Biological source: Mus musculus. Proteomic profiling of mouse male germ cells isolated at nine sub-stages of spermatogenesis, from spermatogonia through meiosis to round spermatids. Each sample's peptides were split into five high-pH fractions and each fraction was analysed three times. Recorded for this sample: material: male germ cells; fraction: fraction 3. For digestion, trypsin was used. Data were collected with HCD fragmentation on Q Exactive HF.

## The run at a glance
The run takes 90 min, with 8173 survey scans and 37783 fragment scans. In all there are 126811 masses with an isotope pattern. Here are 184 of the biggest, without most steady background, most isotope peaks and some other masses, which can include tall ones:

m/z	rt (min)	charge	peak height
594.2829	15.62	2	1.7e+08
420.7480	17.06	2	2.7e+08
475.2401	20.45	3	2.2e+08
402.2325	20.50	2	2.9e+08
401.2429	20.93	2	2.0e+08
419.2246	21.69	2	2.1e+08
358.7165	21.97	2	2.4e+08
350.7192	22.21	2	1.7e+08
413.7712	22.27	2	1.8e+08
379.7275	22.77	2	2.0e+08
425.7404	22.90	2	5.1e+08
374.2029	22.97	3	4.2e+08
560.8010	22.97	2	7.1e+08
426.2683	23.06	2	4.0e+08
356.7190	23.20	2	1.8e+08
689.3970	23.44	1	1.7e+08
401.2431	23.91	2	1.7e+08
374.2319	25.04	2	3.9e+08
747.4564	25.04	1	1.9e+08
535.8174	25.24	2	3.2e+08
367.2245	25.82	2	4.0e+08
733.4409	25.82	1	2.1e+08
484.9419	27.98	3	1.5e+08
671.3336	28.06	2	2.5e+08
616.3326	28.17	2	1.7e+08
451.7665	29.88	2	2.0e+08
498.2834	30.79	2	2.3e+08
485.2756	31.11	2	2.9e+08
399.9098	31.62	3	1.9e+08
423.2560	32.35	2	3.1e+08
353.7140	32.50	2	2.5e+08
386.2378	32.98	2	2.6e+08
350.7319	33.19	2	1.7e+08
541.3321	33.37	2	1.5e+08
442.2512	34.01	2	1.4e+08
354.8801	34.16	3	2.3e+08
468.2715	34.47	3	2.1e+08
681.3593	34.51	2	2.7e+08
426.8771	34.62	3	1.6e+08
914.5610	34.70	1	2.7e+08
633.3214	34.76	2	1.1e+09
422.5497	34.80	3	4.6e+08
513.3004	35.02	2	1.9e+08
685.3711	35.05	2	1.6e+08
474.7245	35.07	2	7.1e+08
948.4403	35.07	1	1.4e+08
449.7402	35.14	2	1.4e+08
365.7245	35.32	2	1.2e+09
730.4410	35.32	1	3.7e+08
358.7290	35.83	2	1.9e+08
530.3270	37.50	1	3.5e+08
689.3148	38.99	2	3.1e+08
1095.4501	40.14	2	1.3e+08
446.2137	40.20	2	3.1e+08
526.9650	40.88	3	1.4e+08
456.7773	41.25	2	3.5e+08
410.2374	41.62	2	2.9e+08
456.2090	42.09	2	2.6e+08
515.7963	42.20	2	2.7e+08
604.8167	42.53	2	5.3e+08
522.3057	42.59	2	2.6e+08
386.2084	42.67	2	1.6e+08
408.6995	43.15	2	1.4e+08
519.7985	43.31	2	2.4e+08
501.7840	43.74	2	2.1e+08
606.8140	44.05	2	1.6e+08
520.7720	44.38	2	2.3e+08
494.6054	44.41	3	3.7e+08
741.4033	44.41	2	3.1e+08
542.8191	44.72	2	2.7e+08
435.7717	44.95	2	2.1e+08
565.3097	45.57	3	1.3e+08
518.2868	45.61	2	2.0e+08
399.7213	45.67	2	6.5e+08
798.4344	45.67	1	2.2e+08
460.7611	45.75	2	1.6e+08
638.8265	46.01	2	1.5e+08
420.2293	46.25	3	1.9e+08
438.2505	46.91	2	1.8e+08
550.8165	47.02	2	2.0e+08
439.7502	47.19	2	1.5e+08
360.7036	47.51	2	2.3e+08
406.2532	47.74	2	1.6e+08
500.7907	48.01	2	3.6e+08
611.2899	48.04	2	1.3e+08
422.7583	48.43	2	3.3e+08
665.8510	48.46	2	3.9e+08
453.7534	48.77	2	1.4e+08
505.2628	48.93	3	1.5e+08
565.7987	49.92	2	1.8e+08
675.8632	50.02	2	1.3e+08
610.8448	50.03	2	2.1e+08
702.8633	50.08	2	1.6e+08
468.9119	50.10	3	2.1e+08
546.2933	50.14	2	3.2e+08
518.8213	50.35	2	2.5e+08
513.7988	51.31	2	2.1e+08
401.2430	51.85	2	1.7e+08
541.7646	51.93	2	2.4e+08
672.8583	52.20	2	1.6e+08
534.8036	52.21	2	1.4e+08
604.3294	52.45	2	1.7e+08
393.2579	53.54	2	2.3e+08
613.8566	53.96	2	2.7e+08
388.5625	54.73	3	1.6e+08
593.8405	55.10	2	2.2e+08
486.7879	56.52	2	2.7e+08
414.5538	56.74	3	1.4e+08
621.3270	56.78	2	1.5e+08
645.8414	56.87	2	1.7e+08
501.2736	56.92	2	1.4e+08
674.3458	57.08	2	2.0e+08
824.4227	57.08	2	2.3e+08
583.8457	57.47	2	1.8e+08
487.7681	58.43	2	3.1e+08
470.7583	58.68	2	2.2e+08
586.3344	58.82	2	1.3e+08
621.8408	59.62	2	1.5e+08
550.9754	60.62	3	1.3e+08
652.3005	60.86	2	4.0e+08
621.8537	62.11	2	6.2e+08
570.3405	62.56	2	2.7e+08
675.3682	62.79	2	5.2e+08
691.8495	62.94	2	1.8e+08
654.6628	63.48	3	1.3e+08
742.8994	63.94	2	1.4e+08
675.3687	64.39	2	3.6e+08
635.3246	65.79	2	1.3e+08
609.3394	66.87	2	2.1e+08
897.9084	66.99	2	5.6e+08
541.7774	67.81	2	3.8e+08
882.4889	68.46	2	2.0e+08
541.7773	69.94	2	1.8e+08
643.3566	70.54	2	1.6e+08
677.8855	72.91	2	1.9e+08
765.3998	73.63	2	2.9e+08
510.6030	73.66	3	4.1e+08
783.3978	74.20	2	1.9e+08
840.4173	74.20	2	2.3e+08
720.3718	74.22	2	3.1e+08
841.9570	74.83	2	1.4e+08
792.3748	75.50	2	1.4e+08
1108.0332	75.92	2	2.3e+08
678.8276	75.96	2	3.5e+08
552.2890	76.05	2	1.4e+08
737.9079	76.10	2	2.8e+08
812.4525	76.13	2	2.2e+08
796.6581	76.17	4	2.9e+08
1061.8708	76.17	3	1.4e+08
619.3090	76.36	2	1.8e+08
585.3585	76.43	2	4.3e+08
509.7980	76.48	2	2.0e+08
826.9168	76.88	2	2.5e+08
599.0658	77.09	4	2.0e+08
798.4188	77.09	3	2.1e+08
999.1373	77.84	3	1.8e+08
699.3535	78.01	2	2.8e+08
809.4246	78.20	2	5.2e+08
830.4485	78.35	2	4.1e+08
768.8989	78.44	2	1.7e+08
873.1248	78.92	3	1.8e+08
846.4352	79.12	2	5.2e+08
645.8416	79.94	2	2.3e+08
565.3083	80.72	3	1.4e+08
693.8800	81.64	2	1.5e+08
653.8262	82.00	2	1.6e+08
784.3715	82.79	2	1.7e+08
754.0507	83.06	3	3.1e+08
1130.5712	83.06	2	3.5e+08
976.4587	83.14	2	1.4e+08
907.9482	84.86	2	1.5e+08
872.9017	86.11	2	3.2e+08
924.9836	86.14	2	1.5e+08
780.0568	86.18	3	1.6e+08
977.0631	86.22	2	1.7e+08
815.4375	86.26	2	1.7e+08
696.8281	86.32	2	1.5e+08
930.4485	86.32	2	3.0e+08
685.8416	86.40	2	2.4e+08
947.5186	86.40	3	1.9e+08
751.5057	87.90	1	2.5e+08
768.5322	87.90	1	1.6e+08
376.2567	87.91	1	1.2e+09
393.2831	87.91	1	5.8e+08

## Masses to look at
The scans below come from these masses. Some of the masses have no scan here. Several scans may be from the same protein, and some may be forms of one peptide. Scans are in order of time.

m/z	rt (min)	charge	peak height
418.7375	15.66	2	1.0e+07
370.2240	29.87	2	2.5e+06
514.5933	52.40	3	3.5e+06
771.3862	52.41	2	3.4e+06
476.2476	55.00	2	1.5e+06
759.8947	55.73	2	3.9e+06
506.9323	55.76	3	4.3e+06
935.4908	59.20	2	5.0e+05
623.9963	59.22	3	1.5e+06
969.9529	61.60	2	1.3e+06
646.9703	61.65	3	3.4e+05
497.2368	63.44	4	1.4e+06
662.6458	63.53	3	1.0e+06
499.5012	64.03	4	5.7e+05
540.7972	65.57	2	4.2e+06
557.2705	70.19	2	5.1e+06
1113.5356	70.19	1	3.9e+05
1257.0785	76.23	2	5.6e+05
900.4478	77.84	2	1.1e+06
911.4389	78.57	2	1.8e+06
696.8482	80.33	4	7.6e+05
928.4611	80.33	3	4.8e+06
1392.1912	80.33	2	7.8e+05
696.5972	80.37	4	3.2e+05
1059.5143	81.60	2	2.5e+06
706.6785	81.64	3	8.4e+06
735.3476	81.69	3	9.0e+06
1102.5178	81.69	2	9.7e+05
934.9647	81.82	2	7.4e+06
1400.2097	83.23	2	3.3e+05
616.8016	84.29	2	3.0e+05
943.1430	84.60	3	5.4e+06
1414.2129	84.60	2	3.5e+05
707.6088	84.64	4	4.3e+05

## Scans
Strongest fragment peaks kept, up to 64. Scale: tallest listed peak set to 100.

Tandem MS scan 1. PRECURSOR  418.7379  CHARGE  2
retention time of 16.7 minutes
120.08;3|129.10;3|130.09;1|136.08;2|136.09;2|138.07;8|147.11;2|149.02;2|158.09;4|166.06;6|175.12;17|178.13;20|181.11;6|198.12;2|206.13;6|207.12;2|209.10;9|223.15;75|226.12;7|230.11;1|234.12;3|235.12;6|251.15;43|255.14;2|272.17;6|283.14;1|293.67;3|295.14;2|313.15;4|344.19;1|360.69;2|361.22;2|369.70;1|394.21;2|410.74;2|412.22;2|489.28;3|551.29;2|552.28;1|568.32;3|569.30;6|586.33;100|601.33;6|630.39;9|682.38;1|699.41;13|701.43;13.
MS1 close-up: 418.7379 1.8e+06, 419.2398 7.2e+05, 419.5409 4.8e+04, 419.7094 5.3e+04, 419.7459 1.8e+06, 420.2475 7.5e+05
Proposed sequence: HLPQSVR - 0.99
From: Pre-mRNA-processing factor 6 (Prpf6, Q91YR7)
Assignments: y5 586.33, a2 223.15, b2 251.15, y1 175.12, y6 699.41, internal PQ 226.12, y5-17 569.30, internal PQS 313.15, y1-17 158.09, y5-18 568.32, y4 489.28, y5^2+ 293.67, y3 361.22, internal PQS-18 295.14, internal PQSV 412.22, internal PQ-28 198.12, y6-17 682.38, y3-17 344.19

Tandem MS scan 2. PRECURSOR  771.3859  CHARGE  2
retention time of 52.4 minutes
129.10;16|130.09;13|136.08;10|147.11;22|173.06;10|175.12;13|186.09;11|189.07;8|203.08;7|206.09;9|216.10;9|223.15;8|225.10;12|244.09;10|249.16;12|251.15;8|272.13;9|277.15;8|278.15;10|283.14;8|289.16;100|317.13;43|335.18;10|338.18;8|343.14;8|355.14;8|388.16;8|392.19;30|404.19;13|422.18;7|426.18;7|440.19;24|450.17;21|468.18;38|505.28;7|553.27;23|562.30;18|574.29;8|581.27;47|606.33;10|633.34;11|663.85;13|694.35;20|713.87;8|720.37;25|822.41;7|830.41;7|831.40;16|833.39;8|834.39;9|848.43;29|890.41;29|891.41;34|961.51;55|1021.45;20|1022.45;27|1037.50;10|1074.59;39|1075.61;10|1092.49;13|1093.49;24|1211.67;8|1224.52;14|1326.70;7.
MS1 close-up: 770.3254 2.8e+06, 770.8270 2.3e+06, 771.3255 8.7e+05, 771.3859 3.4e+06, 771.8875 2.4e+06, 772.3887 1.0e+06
Proposed sequence: DGASHLIQSAGLGGMK - 0.99
From: Solute carrier family 12 member 7 (Slc12a7, Q9WVL3)
Assignments: y10 961.51, b6 581.27, y11 1074.59, b5 468.18, y4 392.19, y9 848.43, y8 720.37, a5 440.19, a6 553.27, y1 147.11, b5-18 450.17, b7 694.35, y6 562.30, y9-17 831.40, y1-18 129.10, y1-17 130.09, internal SH 225.10, y7 633.34, y3 335.18, y12^2+ 606.33, y2 278.15, b11 1037.50, b2 173.06, b3 244.09, a3 216.10, internal HL 251.15, internal HL-28 223.15, internal GM 189.07, internal SHL 338.18, y15^2+ 713.87, y9-18 830.41, y5 505.28, b8 822.41

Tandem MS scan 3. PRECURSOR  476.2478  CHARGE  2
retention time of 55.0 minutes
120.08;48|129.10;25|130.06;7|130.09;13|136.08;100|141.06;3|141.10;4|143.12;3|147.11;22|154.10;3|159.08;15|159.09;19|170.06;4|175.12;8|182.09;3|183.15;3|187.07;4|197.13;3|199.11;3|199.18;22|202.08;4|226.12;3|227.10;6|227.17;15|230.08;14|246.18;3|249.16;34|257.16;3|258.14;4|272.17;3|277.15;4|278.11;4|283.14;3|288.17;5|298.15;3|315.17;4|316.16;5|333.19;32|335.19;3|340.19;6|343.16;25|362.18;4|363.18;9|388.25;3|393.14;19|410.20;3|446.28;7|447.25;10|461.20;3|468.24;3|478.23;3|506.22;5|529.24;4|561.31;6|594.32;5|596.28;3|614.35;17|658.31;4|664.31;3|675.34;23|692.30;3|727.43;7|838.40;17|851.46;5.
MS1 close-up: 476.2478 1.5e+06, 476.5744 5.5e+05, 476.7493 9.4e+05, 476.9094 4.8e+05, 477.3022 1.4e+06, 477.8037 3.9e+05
Proposed sequence: LYNDLWK - 0.99
From: Conserved oligomeric Golgi complex subunit 5 (Cog5, Q8C0L8)
Assignments: imm(Y) 136.08, a2 249.16, y2 333.19, internal NDL 343.16, y1-18 129.10, y5 675.34, y1 147.11, imm(W) 159.09, internal YND 393.14, y6 838.40, internal ND 230.08, y1-17 130.09, y3 446.28, y4 561.31, y2-17 316.16, b4 506.22, internal NDLW 529.24, b2 277.15, y5-17 658.31, internal ND-28 202.08, internal YN 278.11, a4 478.23

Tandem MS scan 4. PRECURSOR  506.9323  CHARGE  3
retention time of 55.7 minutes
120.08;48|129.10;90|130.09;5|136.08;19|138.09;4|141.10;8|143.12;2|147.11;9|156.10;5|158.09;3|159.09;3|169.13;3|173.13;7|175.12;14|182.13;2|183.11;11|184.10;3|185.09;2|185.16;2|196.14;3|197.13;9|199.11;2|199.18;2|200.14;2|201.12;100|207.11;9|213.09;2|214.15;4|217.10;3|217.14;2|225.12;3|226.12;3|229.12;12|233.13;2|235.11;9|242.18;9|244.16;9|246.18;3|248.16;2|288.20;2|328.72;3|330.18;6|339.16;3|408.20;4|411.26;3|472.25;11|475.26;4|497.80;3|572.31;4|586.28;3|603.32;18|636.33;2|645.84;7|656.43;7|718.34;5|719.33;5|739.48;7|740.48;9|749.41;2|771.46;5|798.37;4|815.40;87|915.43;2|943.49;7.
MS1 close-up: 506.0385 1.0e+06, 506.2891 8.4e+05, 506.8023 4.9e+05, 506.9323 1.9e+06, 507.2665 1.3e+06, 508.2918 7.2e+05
Proposed sequence: DLFSLKPDQSNVR - 0.99
From: Solute carrier family 12 member 7 (Slc12a7, Q9WVL3)
Assignments: a2 201.12, y7 815.40, imm(F) 120.08, y5 603.32, y1 175.12, b2 229.12, y8^2+ 472.25, internal LK 242.18, internal FS-28 207.11, internal FS 235.11, y8 943.49, y11^2+ 645.84, y6 718.34, y4 475.26, y10^2+ 572.31, y7^2+ 408.20, y7-17 798.37, y5-17 586.28, internal FS-18 217.10, y1-17 158.09, internal PD-28 185.09, internal PD 213.09

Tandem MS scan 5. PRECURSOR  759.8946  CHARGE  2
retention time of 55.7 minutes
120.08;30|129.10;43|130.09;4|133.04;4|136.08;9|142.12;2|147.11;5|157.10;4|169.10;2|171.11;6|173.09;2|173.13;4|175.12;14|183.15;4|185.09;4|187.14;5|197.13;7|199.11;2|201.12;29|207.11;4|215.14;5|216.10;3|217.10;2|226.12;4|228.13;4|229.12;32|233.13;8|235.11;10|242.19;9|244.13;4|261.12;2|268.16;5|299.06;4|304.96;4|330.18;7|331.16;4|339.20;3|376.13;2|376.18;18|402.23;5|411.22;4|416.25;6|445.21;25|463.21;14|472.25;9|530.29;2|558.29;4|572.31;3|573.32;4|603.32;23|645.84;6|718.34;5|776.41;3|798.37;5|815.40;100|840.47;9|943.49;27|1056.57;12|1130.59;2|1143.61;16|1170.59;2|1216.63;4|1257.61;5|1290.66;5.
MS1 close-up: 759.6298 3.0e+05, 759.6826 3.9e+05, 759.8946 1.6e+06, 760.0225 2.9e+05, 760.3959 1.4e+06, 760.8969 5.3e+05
Same neutral mass as scan 4, at another charge and at about the same time. Recurring here: that scan's y1, y5, y6, y7, y8, y8^2+, y10^2+ and y11^2+.
Proposed sequence: DLFSLKPDQSNVR - 0.99
From: Solute carrier family 12 member 7 (Slc12a7, Q9WVL3)
Assignments: y7 815.40, b2 229.12, imm(F) 120.08, a2 201.12, y8 943.49, b4-18 445.21, y5 603.32, b3 376.18, y10 1143.61, b4 463.21, y1 175.12, y9 1056.57, internal FS 235.11, y8^2+ 472.25, internal LK 242.19, y11^2+ 645.84, y7-17 798.37, y6 718.34, b5-18 558.29, internal FS-28 207.11, internal QS 216.10, y10^2+ 572.31, internal FS-18 217.10

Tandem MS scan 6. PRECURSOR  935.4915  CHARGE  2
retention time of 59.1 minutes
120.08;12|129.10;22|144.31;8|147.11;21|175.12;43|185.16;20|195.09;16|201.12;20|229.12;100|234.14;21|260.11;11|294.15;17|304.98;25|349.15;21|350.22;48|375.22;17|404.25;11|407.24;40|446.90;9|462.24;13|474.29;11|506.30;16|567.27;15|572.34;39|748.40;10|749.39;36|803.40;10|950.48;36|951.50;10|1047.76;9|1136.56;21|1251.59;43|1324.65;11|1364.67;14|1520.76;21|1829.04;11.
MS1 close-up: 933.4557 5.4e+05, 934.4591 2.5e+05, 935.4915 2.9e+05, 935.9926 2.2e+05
Proposed sequence: VIHGVIN[Deamidated]SFVHVEQYK - 0.99
From: Cullin-2 (Cul2, Q9D4H8)
Assignments: b3 350.22, y10 1251.59, b4 407.24, y1-18 129.10, y9 1136.56, y13 1520.76, y1 147.11, a2 185.16, internal HGV 294.15, b5 506.30, y4 567.27, y11 1364.67, imm(F) 120.08, y6 803.40

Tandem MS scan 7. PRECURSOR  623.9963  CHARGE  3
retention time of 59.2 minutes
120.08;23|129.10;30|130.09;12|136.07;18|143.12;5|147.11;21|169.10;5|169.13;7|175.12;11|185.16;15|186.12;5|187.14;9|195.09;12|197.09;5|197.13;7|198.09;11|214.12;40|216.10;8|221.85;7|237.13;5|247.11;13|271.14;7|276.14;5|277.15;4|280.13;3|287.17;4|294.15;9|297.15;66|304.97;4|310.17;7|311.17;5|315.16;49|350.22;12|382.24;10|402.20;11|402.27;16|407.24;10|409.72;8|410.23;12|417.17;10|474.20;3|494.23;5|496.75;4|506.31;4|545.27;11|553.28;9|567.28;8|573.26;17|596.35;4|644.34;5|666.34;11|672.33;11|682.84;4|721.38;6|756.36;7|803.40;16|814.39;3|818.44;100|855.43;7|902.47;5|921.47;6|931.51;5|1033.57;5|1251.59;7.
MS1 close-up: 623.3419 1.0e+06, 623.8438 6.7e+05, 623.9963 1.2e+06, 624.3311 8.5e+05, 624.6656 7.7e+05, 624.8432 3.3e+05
Same neutral mass as scan 6, at another charge and at about the same time. Recurring here: that scan's b3, b4, b5, y1, y4, y6 and y10.
Proposed sequence: VIHGVIN[Deamidated]SFVHVEQYK - 0.95
From: Cullin-2 (Cul2, Q9D4H8)
Assignments: y1-18 129.10, imm(F) 120.08, y1 147.11, imm(Y) 136.07, y6 803.40, a2 185.16, b3 350.22, y1-17 130.09, y5 666.34, y6^2+ 402.20, b4 407.24, y14^3+ 553.28, internal HGV 294.15, y4 567.28, y2 310.17, y10 1251.59, y7 902.47, internal HVEQ 494.23, y11^2+ 682.84, b5 506.31

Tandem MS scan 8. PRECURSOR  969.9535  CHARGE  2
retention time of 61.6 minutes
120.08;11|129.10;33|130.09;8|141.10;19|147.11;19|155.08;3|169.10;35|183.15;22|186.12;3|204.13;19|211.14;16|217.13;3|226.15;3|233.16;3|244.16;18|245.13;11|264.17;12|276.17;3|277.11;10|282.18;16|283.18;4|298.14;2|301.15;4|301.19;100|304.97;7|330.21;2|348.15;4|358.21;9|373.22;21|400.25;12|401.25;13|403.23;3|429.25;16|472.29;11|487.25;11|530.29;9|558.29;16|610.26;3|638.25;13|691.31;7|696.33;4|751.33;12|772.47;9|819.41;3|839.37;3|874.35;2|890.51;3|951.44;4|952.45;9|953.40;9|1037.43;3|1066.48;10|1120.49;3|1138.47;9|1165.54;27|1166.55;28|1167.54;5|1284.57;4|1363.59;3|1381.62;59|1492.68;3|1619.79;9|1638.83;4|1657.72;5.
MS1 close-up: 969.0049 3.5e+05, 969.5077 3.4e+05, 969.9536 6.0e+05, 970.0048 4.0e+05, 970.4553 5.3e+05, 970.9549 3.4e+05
Proposed sequence: APIFEPGGSMQQGMYTPK - 0.99
From: E3 ubiquitin-protein ligase UBR3 (Ubr3, Q5U430)
Assignments: y13 1381.62, b2 169.10, y1-18 129.10, y1 147.11, a2 141.10, y2 244.16, b3 282.18, b5 558.29, b4 429.25, a4 401.25, b3-18 264.17, internal PIFE 487.25, imm(F) 120.08, y9-17 1066.48, a5 530.29, y8 952.45, internal PIF 358.21, y1-17 130.09, y13^2+ 691.31, y15 1657.72, y12 1284.57, y6 696.33, y13-18 1363.59, y2-18 226.15
Likely co-fragmented peptide: AQDEGHLSDIVPFKVPGK/2 at m/z 969.00, with y2 204.13, y3 301.19, y4 400.25, b6 638.25, b7 751.33, y7 772.47, b9 953.40, b11 1165.54

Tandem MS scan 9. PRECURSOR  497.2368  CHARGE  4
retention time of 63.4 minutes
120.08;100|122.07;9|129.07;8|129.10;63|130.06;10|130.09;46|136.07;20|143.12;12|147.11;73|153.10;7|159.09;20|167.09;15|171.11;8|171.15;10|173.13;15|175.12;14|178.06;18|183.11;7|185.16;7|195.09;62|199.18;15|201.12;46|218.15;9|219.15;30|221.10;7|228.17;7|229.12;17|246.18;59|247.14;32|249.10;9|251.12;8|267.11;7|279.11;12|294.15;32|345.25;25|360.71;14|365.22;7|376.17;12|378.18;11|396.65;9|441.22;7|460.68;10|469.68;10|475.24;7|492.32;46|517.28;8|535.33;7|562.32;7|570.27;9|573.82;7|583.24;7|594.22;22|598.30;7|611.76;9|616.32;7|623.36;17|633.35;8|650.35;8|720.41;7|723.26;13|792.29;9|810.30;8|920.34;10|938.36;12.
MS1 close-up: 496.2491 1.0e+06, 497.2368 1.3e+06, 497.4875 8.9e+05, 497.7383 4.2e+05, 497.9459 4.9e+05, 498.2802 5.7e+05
Proposed sequence: GHVFEESQVAGTPMFVVK with an aluminium ion in place of three protons (+23.958 Da); the site is not settled - 0.90
From: Elongation factor 2 (Eef2, P58252)
Assignments: imm(F) 120.08, y1 147.11, y1-18 129.10, b2 195.09, y2 246.18, y1-17 130.09, y4 492.32, b3 294.15, internal VF 247.14, internal VF-28 219.15, y3 345.25, b5 594.22, y5 623.36, a2 167.09, y3^2+ 173.13, y6^2+ 360.71, b6 723.26, internal VA-28 143.12, internal PMF 376.17, internal MF 279.11, b8 938.36, internal MFV 378.18, b8-18 920.34, b8^2+ 469.68, b8-18^2+ 460.68, b7-18^2+ 396.65, b7-18 792.29, internal VA 171.11, b7 810.30, internal MF-28 251.12, internal AG 129.07, b4 441.22, b11^2+ 583.24, y2-18 228.17, internal PMFV 475.24, y6 720.41

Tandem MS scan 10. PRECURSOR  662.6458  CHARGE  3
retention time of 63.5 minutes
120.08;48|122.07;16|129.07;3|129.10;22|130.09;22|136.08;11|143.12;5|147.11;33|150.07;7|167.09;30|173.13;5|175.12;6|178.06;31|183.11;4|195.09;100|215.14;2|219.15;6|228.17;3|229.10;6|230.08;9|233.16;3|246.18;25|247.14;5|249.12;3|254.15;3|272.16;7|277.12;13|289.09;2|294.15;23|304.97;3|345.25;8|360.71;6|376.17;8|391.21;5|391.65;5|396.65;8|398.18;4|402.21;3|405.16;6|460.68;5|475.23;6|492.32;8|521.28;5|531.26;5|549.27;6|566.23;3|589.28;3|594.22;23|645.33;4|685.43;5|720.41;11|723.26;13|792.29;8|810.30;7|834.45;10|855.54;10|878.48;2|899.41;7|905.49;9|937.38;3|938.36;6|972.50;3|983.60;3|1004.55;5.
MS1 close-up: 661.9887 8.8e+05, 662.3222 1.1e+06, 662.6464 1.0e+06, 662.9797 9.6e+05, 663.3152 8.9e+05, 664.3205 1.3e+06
Same neutral mass as scan 9, at another charge and at about the same time. Recurring here: scan 9's b8, y1, y2, y3, y3^2+, y4, y6 and y6^2+.
Proposed sequence: GHVFEESQVAGTPMFVVK, carrying an aluminium ion in place of three protons (+23.958 Da) at an undetermined site - 0.90
From: Elongation factor 2 (Eef2, P58252)
Assignments: b2 195.09, imm(F) 120.08, y1 147.11, a2 167.09, y2 246.18, b5 594.22, b3 294.15, y1-17 130.09, y1-18 129.10, b6 723.26, y6 720.41, internal PMF 376.17, b7-18 792.29, b7-18^2+ 396.65, y4 492.32, y3 345.25, b7 810.30, b8 938.36, y6^2+ 360.71, internal PM 229.10, internal VF-28 219.15, internal PMFV 475.23, y3^2+ 173.13, internal VF 247.14, b8-18^2+ 460.68, a5 566.23, internal AG 129.07, y2-18 228.17, y8 878.48

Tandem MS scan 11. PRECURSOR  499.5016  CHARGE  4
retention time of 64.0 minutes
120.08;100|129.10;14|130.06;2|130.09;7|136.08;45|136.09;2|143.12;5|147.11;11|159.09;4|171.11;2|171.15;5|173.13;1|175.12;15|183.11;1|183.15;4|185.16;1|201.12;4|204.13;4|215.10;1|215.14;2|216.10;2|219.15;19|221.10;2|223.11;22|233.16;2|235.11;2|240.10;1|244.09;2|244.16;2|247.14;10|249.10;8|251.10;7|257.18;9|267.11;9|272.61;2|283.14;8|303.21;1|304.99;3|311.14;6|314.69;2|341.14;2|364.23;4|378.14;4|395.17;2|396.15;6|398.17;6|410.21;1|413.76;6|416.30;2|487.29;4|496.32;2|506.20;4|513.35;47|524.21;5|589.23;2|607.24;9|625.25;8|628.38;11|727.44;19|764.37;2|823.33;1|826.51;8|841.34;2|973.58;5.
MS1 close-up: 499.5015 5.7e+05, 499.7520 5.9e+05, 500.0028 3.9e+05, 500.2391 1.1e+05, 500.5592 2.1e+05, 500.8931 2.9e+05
Proposed sequence: EHEQTFSYFVVDPIKR - 0.99
From: Cilia- and flagella-associated protein 300 (Cfap300, Q8CC70)
Assignments: imm(F) 120.08, y4 513.35, imm(Y) 136.08, internal SY-28 223.11, internal FV-28 219.15, y6 727.44, y1 175.12, y5 628.38, internal FV 247.14, y4^2+ 257.18, b5-18 607.24, b2 267.11, b2-18 249.10, b5 625.25, y7 826.51, internal YF-28 283.14, internal SY 251.10, internal FSY 398.17, internal YF 311.14, y7^2+ 413.76, b3 396.15, y8 973.58, b4 524.21, y8^2+ 487.29, b4-18 506.20, b3-18 378.14, y6^2+ 364.23, y5^2+ 314.69, y4-17 496.32, b7-18 841.34, y3 416.30, internal FS 235.11, internal HEQ 395.17, internal VD 215.10, internal YFV 410.21, y2 303.21

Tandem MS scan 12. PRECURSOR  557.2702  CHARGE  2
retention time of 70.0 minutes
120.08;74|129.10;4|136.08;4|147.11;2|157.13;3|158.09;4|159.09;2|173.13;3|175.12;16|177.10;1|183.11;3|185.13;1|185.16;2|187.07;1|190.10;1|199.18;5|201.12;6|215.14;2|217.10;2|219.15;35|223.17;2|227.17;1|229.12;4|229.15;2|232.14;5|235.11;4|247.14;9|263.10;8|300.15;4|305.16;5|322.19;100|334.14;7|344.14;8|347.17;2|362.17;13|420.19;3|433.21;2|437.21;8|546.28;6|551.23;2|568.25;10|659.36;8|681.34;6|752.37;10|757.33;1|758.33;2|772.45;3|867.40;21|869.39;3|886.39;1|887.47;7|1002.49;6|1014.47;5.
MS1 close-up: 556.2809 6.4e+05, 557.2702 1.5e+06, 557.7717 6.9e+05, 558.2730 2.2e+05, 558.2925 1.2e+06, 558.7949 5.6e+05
Proposed sequence: VFDAIMN[Deamidated]FR - 0.99
From: Elongation factor 2 (Eef2, P58252)
Assignments: y2 322.19, imm(F) 120.08, a2 219.15, y7 867.40, y1 175.12, b3 362.17, y4 568.25, y6 752.37, b2 247.14, internal FD 263.10, y3 437.21, internal FDA 334.14, y5 681.34, y8 1014.47, y2-17 305.16, internal DAI 300.15, y1-17 158.09, internal FD-28 235.11, internal AI-28 157.13, y3-17 420.19, y4-17 551.23, b4 433.21, internal AI 185.13, internal DA 187.07

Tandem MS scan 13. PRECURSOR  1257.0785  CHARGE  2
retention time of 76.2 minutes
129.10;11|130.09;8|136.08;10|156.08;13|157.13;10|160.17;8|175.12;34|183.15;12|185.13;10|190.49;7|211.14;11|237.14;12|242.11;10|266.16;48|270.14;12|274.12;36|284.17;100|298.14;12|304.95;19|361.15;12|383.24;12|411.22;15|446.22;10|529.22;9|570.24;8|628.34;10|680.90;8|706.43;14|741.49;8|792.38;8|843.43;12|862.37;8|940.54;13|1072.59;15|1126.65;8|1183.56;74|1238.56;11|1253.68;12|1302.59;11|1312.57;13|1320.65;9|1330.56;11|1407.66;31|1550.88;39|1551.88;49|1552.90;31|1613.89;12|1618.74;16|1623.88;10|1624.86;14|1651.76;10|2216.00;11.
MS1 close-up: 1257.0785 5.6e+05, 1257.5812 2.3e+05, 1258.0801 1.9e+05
Proposed sequence: IC[Carbamidomethyl]SWSLDMLSHPQDSMELVHK - 0.90
From: Cytoplasmic dynein 1 intermediate chain 2 (Dync1i2, O88487)
Assignments: y2 284.17, y10 1183.56, y2-18 266.16, b2 274.12, y12 1407.66, b11-18 1312.57, b3 361.15, y7 843.43, y3 383.24, y1-18 129.10, y11 1320.65, b4-18 529.22, b7 862.37, y1-17 130.09

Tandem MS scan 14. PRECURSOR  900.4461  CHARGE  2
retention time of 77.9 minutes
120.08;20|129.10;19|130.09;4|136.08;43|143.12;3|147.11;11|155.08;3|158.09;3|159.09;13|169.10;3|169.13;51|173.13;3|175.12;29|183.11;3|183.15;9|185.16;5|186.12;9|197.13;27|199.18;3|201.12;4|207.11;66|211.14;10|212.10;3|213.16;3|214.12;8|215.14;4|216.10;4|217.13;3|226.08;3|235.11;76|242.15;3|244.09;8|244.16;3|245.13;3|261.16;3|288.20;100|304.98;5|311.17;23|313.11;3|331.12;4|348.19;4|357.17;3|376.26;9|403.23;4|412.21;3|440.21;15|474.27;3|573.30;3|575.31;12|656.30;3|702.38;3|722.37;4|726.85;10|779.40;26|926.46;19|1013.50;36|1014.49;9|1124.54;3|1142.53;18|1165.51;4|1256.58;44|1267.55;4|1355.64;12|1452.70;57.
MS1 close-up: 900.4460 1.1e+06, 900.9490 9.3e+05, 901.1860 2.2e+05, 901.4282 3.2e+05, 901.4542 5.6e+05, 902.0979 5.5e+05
Proposed sequence: AYLPVNESFGFTADLR - 0.99
From: Elongation factor 2 (Eef2, P58252)
Assignments: y2 288.20, b2 235.11, a2 207.11, y13 1452.70, internal PV-28 169.13, y11 1256.58, imm(Y) 136.08, y9 1013.50, y1 175.12, internal PV 197.13, y7 779.40, internal PVN 311.17, imm(F) 120.08, y8 926.46, y10 1142.53, internal PVNE 440.21, y12 1355.64, y5 575.31, internal LP 211.14, y13^2+ 726.85, internal LP-28 183.15, internal VN-28 186.12, internal NE 244.09, internal VN 214.12, internal NES 331.12, internal NE-28 216.10, y6 722.37, b3 348.19, y3 403.23, internal NE-18 226.08, y4 474.27, y10-18 1124.54, y1-17 158.09, internal NES-18 313.11

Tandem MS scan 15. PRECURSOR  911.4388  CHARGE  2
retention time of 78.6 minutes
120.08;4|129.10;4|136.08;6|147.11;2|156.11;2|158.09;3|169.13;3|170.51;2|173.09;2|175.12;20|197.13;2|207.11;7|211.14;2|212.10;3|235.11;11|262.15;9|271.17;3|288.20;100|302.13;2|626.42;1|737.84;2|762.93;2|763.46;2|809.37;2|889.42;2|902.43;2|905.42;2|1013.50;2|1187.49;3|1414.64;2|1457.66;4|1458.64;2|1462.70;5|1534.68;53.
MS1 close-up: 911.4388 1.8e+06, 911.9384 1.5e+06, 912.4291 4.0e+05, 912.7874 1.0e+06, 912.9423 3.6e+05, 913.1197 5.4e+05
Proposed sequence: AYLPVNESFGFTADLR and a sodium ion in place of a proton (+21.982 Da), position not fixed by the fragments - 0.40; alternatively none of these - 0.60
From: Elongation factor 2 (Eef2, P58252), if the peptide is right
Assignments: y2 288.20, b14 1534.68, y1 175.12, b2 235.11, a2 207.11, imm(Y) 136.08, y13-17 1457.66, imm(F) 120.08, y2-17 271.17, internal PV-28 169.13, y1-17 158.09, b7 809.37, internal PV 197.13, y9 1013.50, y13^2+ 737.84, precursor-18^2+ 902.43, internal LP 211.14, internal TA 173.09

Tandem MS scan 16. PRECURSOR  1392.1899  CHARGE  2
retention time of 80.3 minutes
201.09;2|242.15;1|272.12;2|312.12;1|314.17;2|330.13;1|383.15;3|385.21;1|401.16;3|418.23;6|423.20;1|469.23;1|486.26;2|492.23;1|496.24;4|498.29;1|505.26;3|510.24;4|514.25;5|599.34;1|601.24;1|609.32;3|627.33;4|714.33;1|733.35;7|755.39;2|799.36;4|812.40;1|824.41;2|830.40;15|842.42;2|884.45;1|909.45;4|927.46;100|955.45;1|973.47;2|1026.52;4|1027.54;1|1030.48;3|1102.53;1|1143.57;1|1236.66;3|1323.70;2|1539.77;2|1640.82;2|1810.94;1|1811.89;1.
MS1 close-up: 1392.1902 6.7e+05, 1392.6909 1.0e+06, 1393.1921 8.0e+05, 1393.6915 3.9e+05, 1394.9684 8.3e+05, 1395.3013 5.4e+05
Proposed sequence: EAEALLQSMGLTTDSPIVPPPMSPSSK - 0.99
From: Cytoplasmic dynein 1 intermediate chain 2 (Dync1i2, O88487)
Assignments: y9 927.46, y8 830.40, y7 733.35, y4 418.23, b5 514.25, y10 1026.52, y9-18 909.45, b6 627.33, internal PPPMS 510.24, b5-18 496.24, y5 505.26, b4-18 383.15, y12 1236.66, b10 1030.48, b6-18 609.32, b4 401.16, b2 201.09, b8-18 824.41, y13 1323.70, b7 755.39, b8 842.42, internal AEA 272.12, a5 486.26, internal EAL 314.17, y15 1539.77, y16 1640.82, b9 973.47, b3-18 312.12, internal AEAL 385.21, b9-18 955.45, b11 1143.57, b3 330.13, internal PPPM 423.20, y8-18 812.40, internal LQ 242.15

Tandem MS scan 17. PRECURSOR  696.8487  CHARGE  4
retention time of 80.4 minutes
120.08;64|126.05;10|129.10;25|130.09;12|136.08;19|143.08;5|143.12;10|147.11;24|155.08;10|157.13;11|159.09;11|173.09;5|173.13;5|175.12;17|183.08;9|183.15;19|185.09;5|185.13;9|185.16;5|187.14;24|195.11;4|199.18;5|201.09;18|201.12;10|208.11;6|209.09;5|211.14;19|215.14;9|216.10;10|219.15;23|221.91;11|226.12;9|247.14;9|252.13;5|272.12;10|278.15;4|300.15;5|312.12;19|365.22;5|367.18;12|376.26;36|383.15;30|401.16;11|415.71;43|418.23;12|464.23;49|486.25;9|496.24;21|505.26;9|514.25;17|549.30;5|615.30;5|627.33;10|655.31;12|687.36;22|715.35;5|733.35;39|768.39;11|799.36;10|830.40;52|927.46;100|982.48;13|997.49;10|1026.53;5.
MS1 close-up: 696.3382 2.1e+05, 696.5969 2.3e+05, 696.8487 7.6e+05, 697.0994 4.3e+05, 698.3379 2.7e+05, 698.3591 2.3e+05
Proposed sequence: EAEALLQSMGLTTDSPIVPPPMSPSSK picked at isotope +1 - 0.90
From: Cytoplasmic dynein 1 intermediate chain 2 (Dync1i2, O88487)
Assignments: y9 927.46, y8 830.40, y9^2+ 464.23, y8^2+ 415.71, y7 733.35, b4-18 383.15, y1-18 129.10, internal LT-28 187.14, y1 147.11, b5-18 496.24, internal PI-28 183.15, internal PI 211.14, b3-18 312.12, b2 201.09, b5 514.25, y1-17 130.09, y7^2+ 367.18, y4 418.23, internal AL-28 157.13, b4 401.16, b6 627.33, internal AEA 272.12, internal QS 216.10, a5 486.25, b2-18 183.08, y5 505.26, internal LT 215.14, internal AL 185.13, y10 1026.53, internal SP 185.09, a2 173.09, internal PP 195.11

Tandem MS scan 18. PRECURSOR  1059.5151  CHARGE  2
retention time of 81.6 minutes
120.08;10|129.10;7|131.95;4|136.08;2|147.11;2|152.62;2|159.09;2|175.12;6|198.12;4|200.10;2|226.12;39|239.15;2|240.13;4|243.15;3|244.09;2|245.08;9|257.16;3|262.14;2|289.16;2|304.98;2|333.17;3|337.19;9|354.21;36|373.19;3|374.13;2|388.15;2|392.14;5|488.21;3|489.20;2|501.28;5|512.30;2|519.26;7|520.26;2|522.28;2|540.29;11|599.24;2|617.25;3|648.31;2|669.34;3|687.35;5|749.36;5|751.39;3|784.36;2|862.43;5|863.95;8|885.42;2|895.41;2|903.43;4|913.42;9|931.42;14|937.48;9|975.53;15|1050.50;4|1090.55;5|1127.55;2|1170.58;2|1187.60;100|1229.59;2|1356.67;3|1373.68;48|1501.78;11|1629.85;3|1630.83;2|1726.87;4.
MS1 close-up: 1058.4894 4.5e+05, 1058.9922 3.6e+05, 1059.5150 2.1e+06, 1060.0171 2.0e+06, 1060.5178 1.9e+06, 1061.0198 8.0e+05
Proposed sequence: EDFPQKWPDLLTEMVNR - 0.99
From: Exportin-2 (Cse1l, Q9ERK4)
Assignments: y10 1187.60, y11 1373.68, internal PQ 226.12, internal PQK 354.21, y8 975.53, b7 931.42, internal PQKW 540.29, y12 1501.78, imm(F) 120.08, b7-18 913.42, b2 245.08, y15^2+ 937.48, y14^2+ 863.95, y4 519.26, y1 175.12, y6 749.36, y9 1090.55, b3 392.14, internal FPQK 501.28, y7 862.43, y11^2+ 687.35, internal PQ-28 198.12, y14 1726.87, precursor-18^2+ 1050.50, a7 903.43, internal FPQ 373.19, y13 1629.85, y12^2+ 751.39, internal PDLLTE 669.34, internal DFPQ 488.21, b5 617.25, y11-17 1356.67, internal QK 257.16, y2 289.16, imm(W) 159.09, y10-17 1170.58, b4 489.20, b5-18 599.24, y5 648.31, b3-18 374.13

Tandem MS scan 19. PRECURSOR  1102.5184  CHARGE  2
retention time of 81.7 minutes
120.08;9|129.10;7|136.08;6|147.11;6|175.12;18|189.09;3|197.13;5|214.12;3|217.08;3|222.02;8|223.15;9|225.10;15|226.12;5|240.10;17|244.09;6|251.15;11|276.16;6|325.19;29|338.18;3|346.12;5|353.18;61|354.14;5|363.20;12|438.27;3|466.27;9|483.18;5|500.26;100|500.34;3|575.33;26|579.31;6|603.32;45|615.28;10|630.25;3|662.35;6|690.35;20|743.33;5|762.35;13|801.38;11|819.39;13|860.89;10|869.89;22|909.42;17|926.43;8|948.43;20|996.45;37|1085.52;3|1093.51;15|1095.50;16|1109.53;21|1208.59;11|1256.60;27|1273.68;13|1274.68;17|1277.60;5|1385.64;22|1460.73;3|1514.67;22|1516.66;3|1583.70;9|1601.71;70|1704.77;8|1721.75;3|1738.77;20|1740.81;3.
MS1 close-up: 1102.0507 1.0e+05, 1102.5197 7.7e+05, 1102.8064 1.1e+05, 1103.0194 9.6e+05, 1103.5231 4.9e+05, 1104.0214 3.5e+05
Proposed sequence: [Gln->pyro-Glu]-QQILHSEEFLSFFDHSTR - 0.99
From: Cytoplasmic dynein 1 intermediate chain 2 (Dync1i2, O88487)
Assignments: y4 500.26, y13 1601.71, b3 353.18, b5 603.32, y8 996.45, a3 325.19, y10 1256.60, a5 575.33, y14^2+ 869.89, y11 1385.64, y12 1514.67, y9 1109.53, b6 690.35, y14 1738.77, b8 948.43, y1 175.12, b2 240.10, y7 909.42, b9 1095.50, precursor-18^2+ 1093.51, internal HS 225.10, b7 819.39, y6 762.35, y3 363.20, b10 1208.59, internal LH 251.15, y14-18^2+ 860.89, y5 615.28, imm(F) 120.08, internal LH-28 223.15, b4 466.27, y13-18 1583.70, b14 1704.77, y15^2+ 926.43, y2 276.16, a6 662.35, b11-18 1277.60, internal HSEE 483.18, internal SEE 346.12, internal HSE 354.14, internal SE 217.08, a4 438.27, internal ST 189.09, y14-17 1721.75, internal LHS 338.18

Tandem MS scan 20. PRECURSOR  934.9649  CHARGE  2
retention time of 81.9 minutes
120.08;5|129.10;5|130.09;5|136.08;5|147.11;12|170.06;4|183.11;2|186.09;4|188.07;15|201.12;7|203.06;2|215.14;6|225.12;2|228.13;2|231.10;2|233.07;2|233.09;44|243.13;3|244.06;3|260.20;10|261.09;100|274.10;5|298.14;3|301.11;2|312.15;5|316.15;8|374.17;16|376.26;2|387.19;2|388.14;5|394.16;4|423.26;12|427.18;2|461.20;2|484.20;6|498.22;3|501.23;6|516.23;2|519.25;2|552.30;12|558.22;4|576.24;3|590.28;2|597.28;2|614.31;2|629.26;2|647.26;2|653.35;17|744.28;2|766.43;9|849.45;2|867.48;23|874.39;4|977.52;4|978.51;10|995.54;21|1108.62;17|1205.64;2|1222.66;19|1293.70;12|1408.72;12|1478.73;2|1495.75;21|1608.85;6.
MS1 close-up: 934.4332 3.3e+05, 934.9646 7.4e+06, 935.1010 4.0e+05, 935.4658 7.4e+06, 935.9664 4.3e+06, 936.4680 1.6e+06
Proposed sequence: MELSDANLQTLTEYLK - 0.99
From: Exportin-2 (Cse1l, Q9ERK4)
Assignments: b2 261.09, a2 233.09, y7 867.48, y13 1495.75, y8 995.54, y10 1222.66, y5 653.35, y9 1108.62, b3 374.17, y1 147.11, y3 423.26, y11 1293.70, y12 1408.72, y4 552.30, y8-17 978.51, y2 260.20, y6 766.43, internal LSD 316.15, internal LS 201.12, y14 1608.85, internal TL 215.14, internal SDAN 388.14, y1-18 129.10, imm(Y) 136.08, internal SDA 274.10, y1-17 130.09, y8-18 977.52, b5-18 558.22, b8 874.39, internal AN 186.09, internal TEY 394.16, internal LSD-18 298.14, b5 576.24, internal EL 243.13, b4 461.20, b7-17 744.28, internal TE 231.10, y10-17 1205.64, y13-17 1478.73, internal LSDA 387.19, internal LS-18 183.11, b6-18 629.26, internal DAN 301.11, b6 647.26, internal SD 203.06, internal NL 228.13, internal EL-18 225.12

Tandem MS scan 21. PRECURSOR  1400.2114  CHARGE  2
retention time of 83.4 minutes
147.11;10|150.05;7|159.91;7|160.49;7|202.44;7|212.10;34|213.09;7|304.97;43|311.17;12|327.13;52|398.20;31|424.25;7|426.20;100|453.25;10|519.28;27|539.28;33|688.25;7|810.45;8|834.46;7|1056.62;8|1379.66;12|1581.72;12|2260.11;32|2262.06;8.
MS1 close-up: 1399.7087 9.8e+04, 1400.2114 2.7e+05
Proposed sequence: DPNVIPNLQLLSDSSGQWTTLGSEVK picked at isotope +1 - 0.90
From: Cilia- and flagella-associated protein 300 (Cfap300, Q8CC70)
Assignments: b4 426.20, b3 327.13, internal PN 212.10, b5 539.28, y21 2260.11, a4 398.20, y5 519.28, internal PNV 311.17, y13 1379.66, y15 1581.72, internal PNLQ 453.25, y1 147.11, b2 213.09, y8 834.46, internal PNVI 424.25

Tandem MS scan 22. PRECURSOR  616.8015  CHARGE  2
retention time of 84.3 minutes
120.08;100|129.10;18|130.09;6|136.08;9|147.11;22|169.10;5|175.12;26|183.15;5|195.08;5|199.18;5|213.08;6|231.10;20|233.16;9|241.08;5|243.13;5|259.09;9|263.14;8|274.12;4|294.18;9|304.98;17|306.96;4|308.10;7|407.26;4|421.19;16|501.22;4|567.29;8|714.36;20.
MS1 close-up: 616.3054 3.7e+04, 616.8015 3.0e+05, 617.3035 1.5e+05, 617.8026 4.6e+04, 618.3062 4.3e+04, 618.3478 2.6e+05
Proposed sequence: EEFLFC[Carbamidomethyl]LFK - 0.99
From: Cilia- and flagella-associated protein 300 (Cfap300, Q8CC70)
Assignments: imm(F) 120.08, y1 147.11, a2 231.10, y5 714.36, y1-18 129.10, internal LFC[Carbamidomethyl] 421.19, b2 259.09, y2 294.18, y4 567.29, internal FC[Carbamidomethyl] 308.10, y1-17 130.09, b2-18 241.08, y3 407.26, b4-18 501.22, internal C[Carbamidomethyl]L 274.12

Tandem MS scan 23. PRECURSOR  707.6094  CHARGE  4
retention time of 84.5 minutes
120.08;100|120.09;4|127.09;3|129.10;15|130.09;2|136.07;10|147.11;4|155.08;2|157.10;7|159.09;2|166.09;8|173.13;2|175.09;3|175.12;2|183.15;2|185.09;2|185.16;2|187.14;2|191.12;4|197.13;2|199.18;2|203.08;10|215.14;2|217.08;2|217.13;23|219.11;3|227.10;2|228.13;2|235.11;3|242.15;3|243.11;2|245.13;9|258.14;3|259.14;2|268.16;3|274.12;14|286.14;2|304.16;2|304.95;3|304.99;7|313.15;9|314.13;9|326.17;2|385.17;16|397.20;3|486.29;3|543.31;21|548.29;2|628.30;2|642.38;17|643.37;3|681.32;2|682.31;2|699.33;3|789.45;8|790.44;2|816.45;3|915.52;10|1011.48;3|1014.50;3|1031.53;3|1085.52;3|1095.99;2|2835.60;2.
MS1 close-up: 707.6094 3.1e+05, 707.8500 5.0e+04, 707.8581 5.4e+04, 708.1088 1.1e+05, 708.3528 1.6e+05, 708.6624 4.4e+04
Proposed sequence: GVFPFPEVSQHELSEINQFVGPLEK - 0.90
From: Complex I assembly factor ACAD9, mitochondrial (Acad9, Q8JZN5)
Assignments: imm(F) 120.08, internal FP-28 217.13, y5 543.31, y6 642.38, a2 129.10, internal FP 245.13, y7 789.45, b2 157.10, y1 147.11, y4 486.29, b18-17^2+ 1011.48, internal GPL 268.16, internal GP-28 127.09, y2-18 258.14, internal NQ 243.11, internal GP 155.08, internal PE 227.10, internal IN 228.13, b3 304.16, y1-17 130.09, internal SE 217.08, b5 548.29

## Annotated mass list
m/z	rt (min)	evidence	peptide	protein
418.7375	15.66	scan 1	HLPQSVR	Prpf6
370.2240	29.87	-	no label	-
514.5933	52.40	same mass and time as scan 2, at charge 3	DGASHLIQSAGLGGMK	Slc12a7
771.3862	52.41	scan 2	DGASHLIQSAGLGGMK	Slc12a7
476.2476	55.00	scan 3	LYNDLWK	Cog5
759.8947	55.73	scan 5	DLFSLKPDQSNVR	Slc12a7
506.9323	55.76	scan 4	DLFSLKPDQSNVR	Slc12a7
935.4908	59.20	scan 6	VIHGVIN[Deamidated]SFVHVEQYK	Cul2
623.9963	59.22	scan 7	VIHGVIN[Deamidated]SFVHVEQYK	Cul2
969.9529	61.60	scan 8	APIFEPGGSMQQGMYTPK	Ubr3
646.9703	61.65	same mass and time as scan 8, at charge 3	APIFEPGGSMQQGMYTPK	Ubr3
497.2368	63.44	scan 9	GHVFEESQVAGTPMFVVK with an aluminium ion in place of three protons (+23.958 Da); the site is not settled	Eef2
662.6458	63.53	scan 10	GHVFEESQVAGTPMFVVK plus an aluminium ion in place of three protons (+23.958 Da), site not determined	Eef2
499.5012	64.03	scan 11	EHEQTFSYFVVDPIKR	Cfap300
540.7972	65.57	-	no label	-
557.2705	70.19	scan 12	VFDAIMN[Deamidated]FR	Eef2
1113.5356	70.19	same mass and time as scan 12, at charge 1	VFDAIMN[Deamidated]FR	Eef2
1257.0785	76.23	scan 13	IC[Carbamidomethyl]SWSLDMLSHPQDSMELVHK	Dync1i2
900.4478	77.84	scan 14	AYLPVNESFGFTADLR	Eef2
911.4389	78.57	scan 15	AYLPVNESFGFTADLR, carrying a sodium ion in place of a proton (+21.982 Da) at an undetermined site (only a guess)	Eef2, if the peptide is right
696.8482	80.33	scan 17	EAEALLQSMGLTTDSPIVPPPMSPSSK picked at isotope +1	Dync1i2
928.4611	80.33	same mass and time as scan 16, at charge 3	EAEALLQSMGLTTDSPIVPPPMSPSSK	Dync1i2
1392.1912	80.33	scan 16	EAEALLQSMGLTTDSPIVPPPMSPSSK	Dync1i2
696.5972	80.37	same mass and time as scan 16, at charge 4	EAEALLQSMGLTTDSPIVPPPMSPSSK	Dync1i2
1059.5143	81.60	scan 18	EDFPQKWPDLLTEMVNR	Cse1l
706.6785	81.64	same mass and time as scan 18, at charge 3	EDFPQKWPDLLTEMVNR	Cse1l
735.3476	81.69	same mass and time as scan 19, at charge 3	[Gln->pyro-Glu]-QQILHSEEFLSFFDHSTR	Dync1i2
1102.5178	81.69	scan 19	[Gln->pyro-Glu]-QQILHSEEFLSFFDHSTR	Dync1i2
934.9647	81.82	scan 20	MELSDANLQTLTEYLK	Cse1l
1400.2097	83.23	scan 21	DPNVIPNLQLLSDSSGQWTTLGSEVK picked at isotope +1	Cfap300
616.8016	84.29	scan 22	EEFLFC[Carbamidomethyl]LFK	Cfap300
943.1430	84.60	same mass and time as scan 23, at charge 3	GVFPFPEVSQHELSEINQFVGPLEK	Acad9
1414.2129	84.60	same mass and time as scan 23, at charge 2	GVFPFPEVSQHELSEINQFVGPLEK	Acad9
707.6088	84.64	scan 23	GVFPFPEVSQHELSEINQFVGPLEK	Acad9

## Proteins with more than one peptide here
- Scans 2, 4 and 5: 2 peptides of Solute carrier family 12 member 7 (Slc12a7, Q9WVL3). These scans cover residues 772-787 and 1003-1015 of its 1083 residues.
- Scans 9, 10, 12 and 14: 3 peptides of Elongation factor 2 (Eef2, P58252). These scans cover residues 300-308 and 768-801 of its 858 residues. Scan 15 may belong here too.
- Scans 11, 21 and 22: 3 peptides of Cilia- and flagella-associated protein 300 (Cfap300, Q8CC70). These scans cover residues 69-94, 164-172 and 237-252 of its 267 residues.
- Scans 13, 16, 17 and 19: 3 peptides of Cytoplasmic dynein 1 intermediate chain 2 (Dync1i2, O88487). These scans cover residues 59-85, 188-205 and 381-401 of its 612 residues.
- Scans 18 and 20: 2 peptides of Exportin-2 (Cse1l, Q9ERK4). These scans cover residues 1-16 and 121-137 of its 971 residues.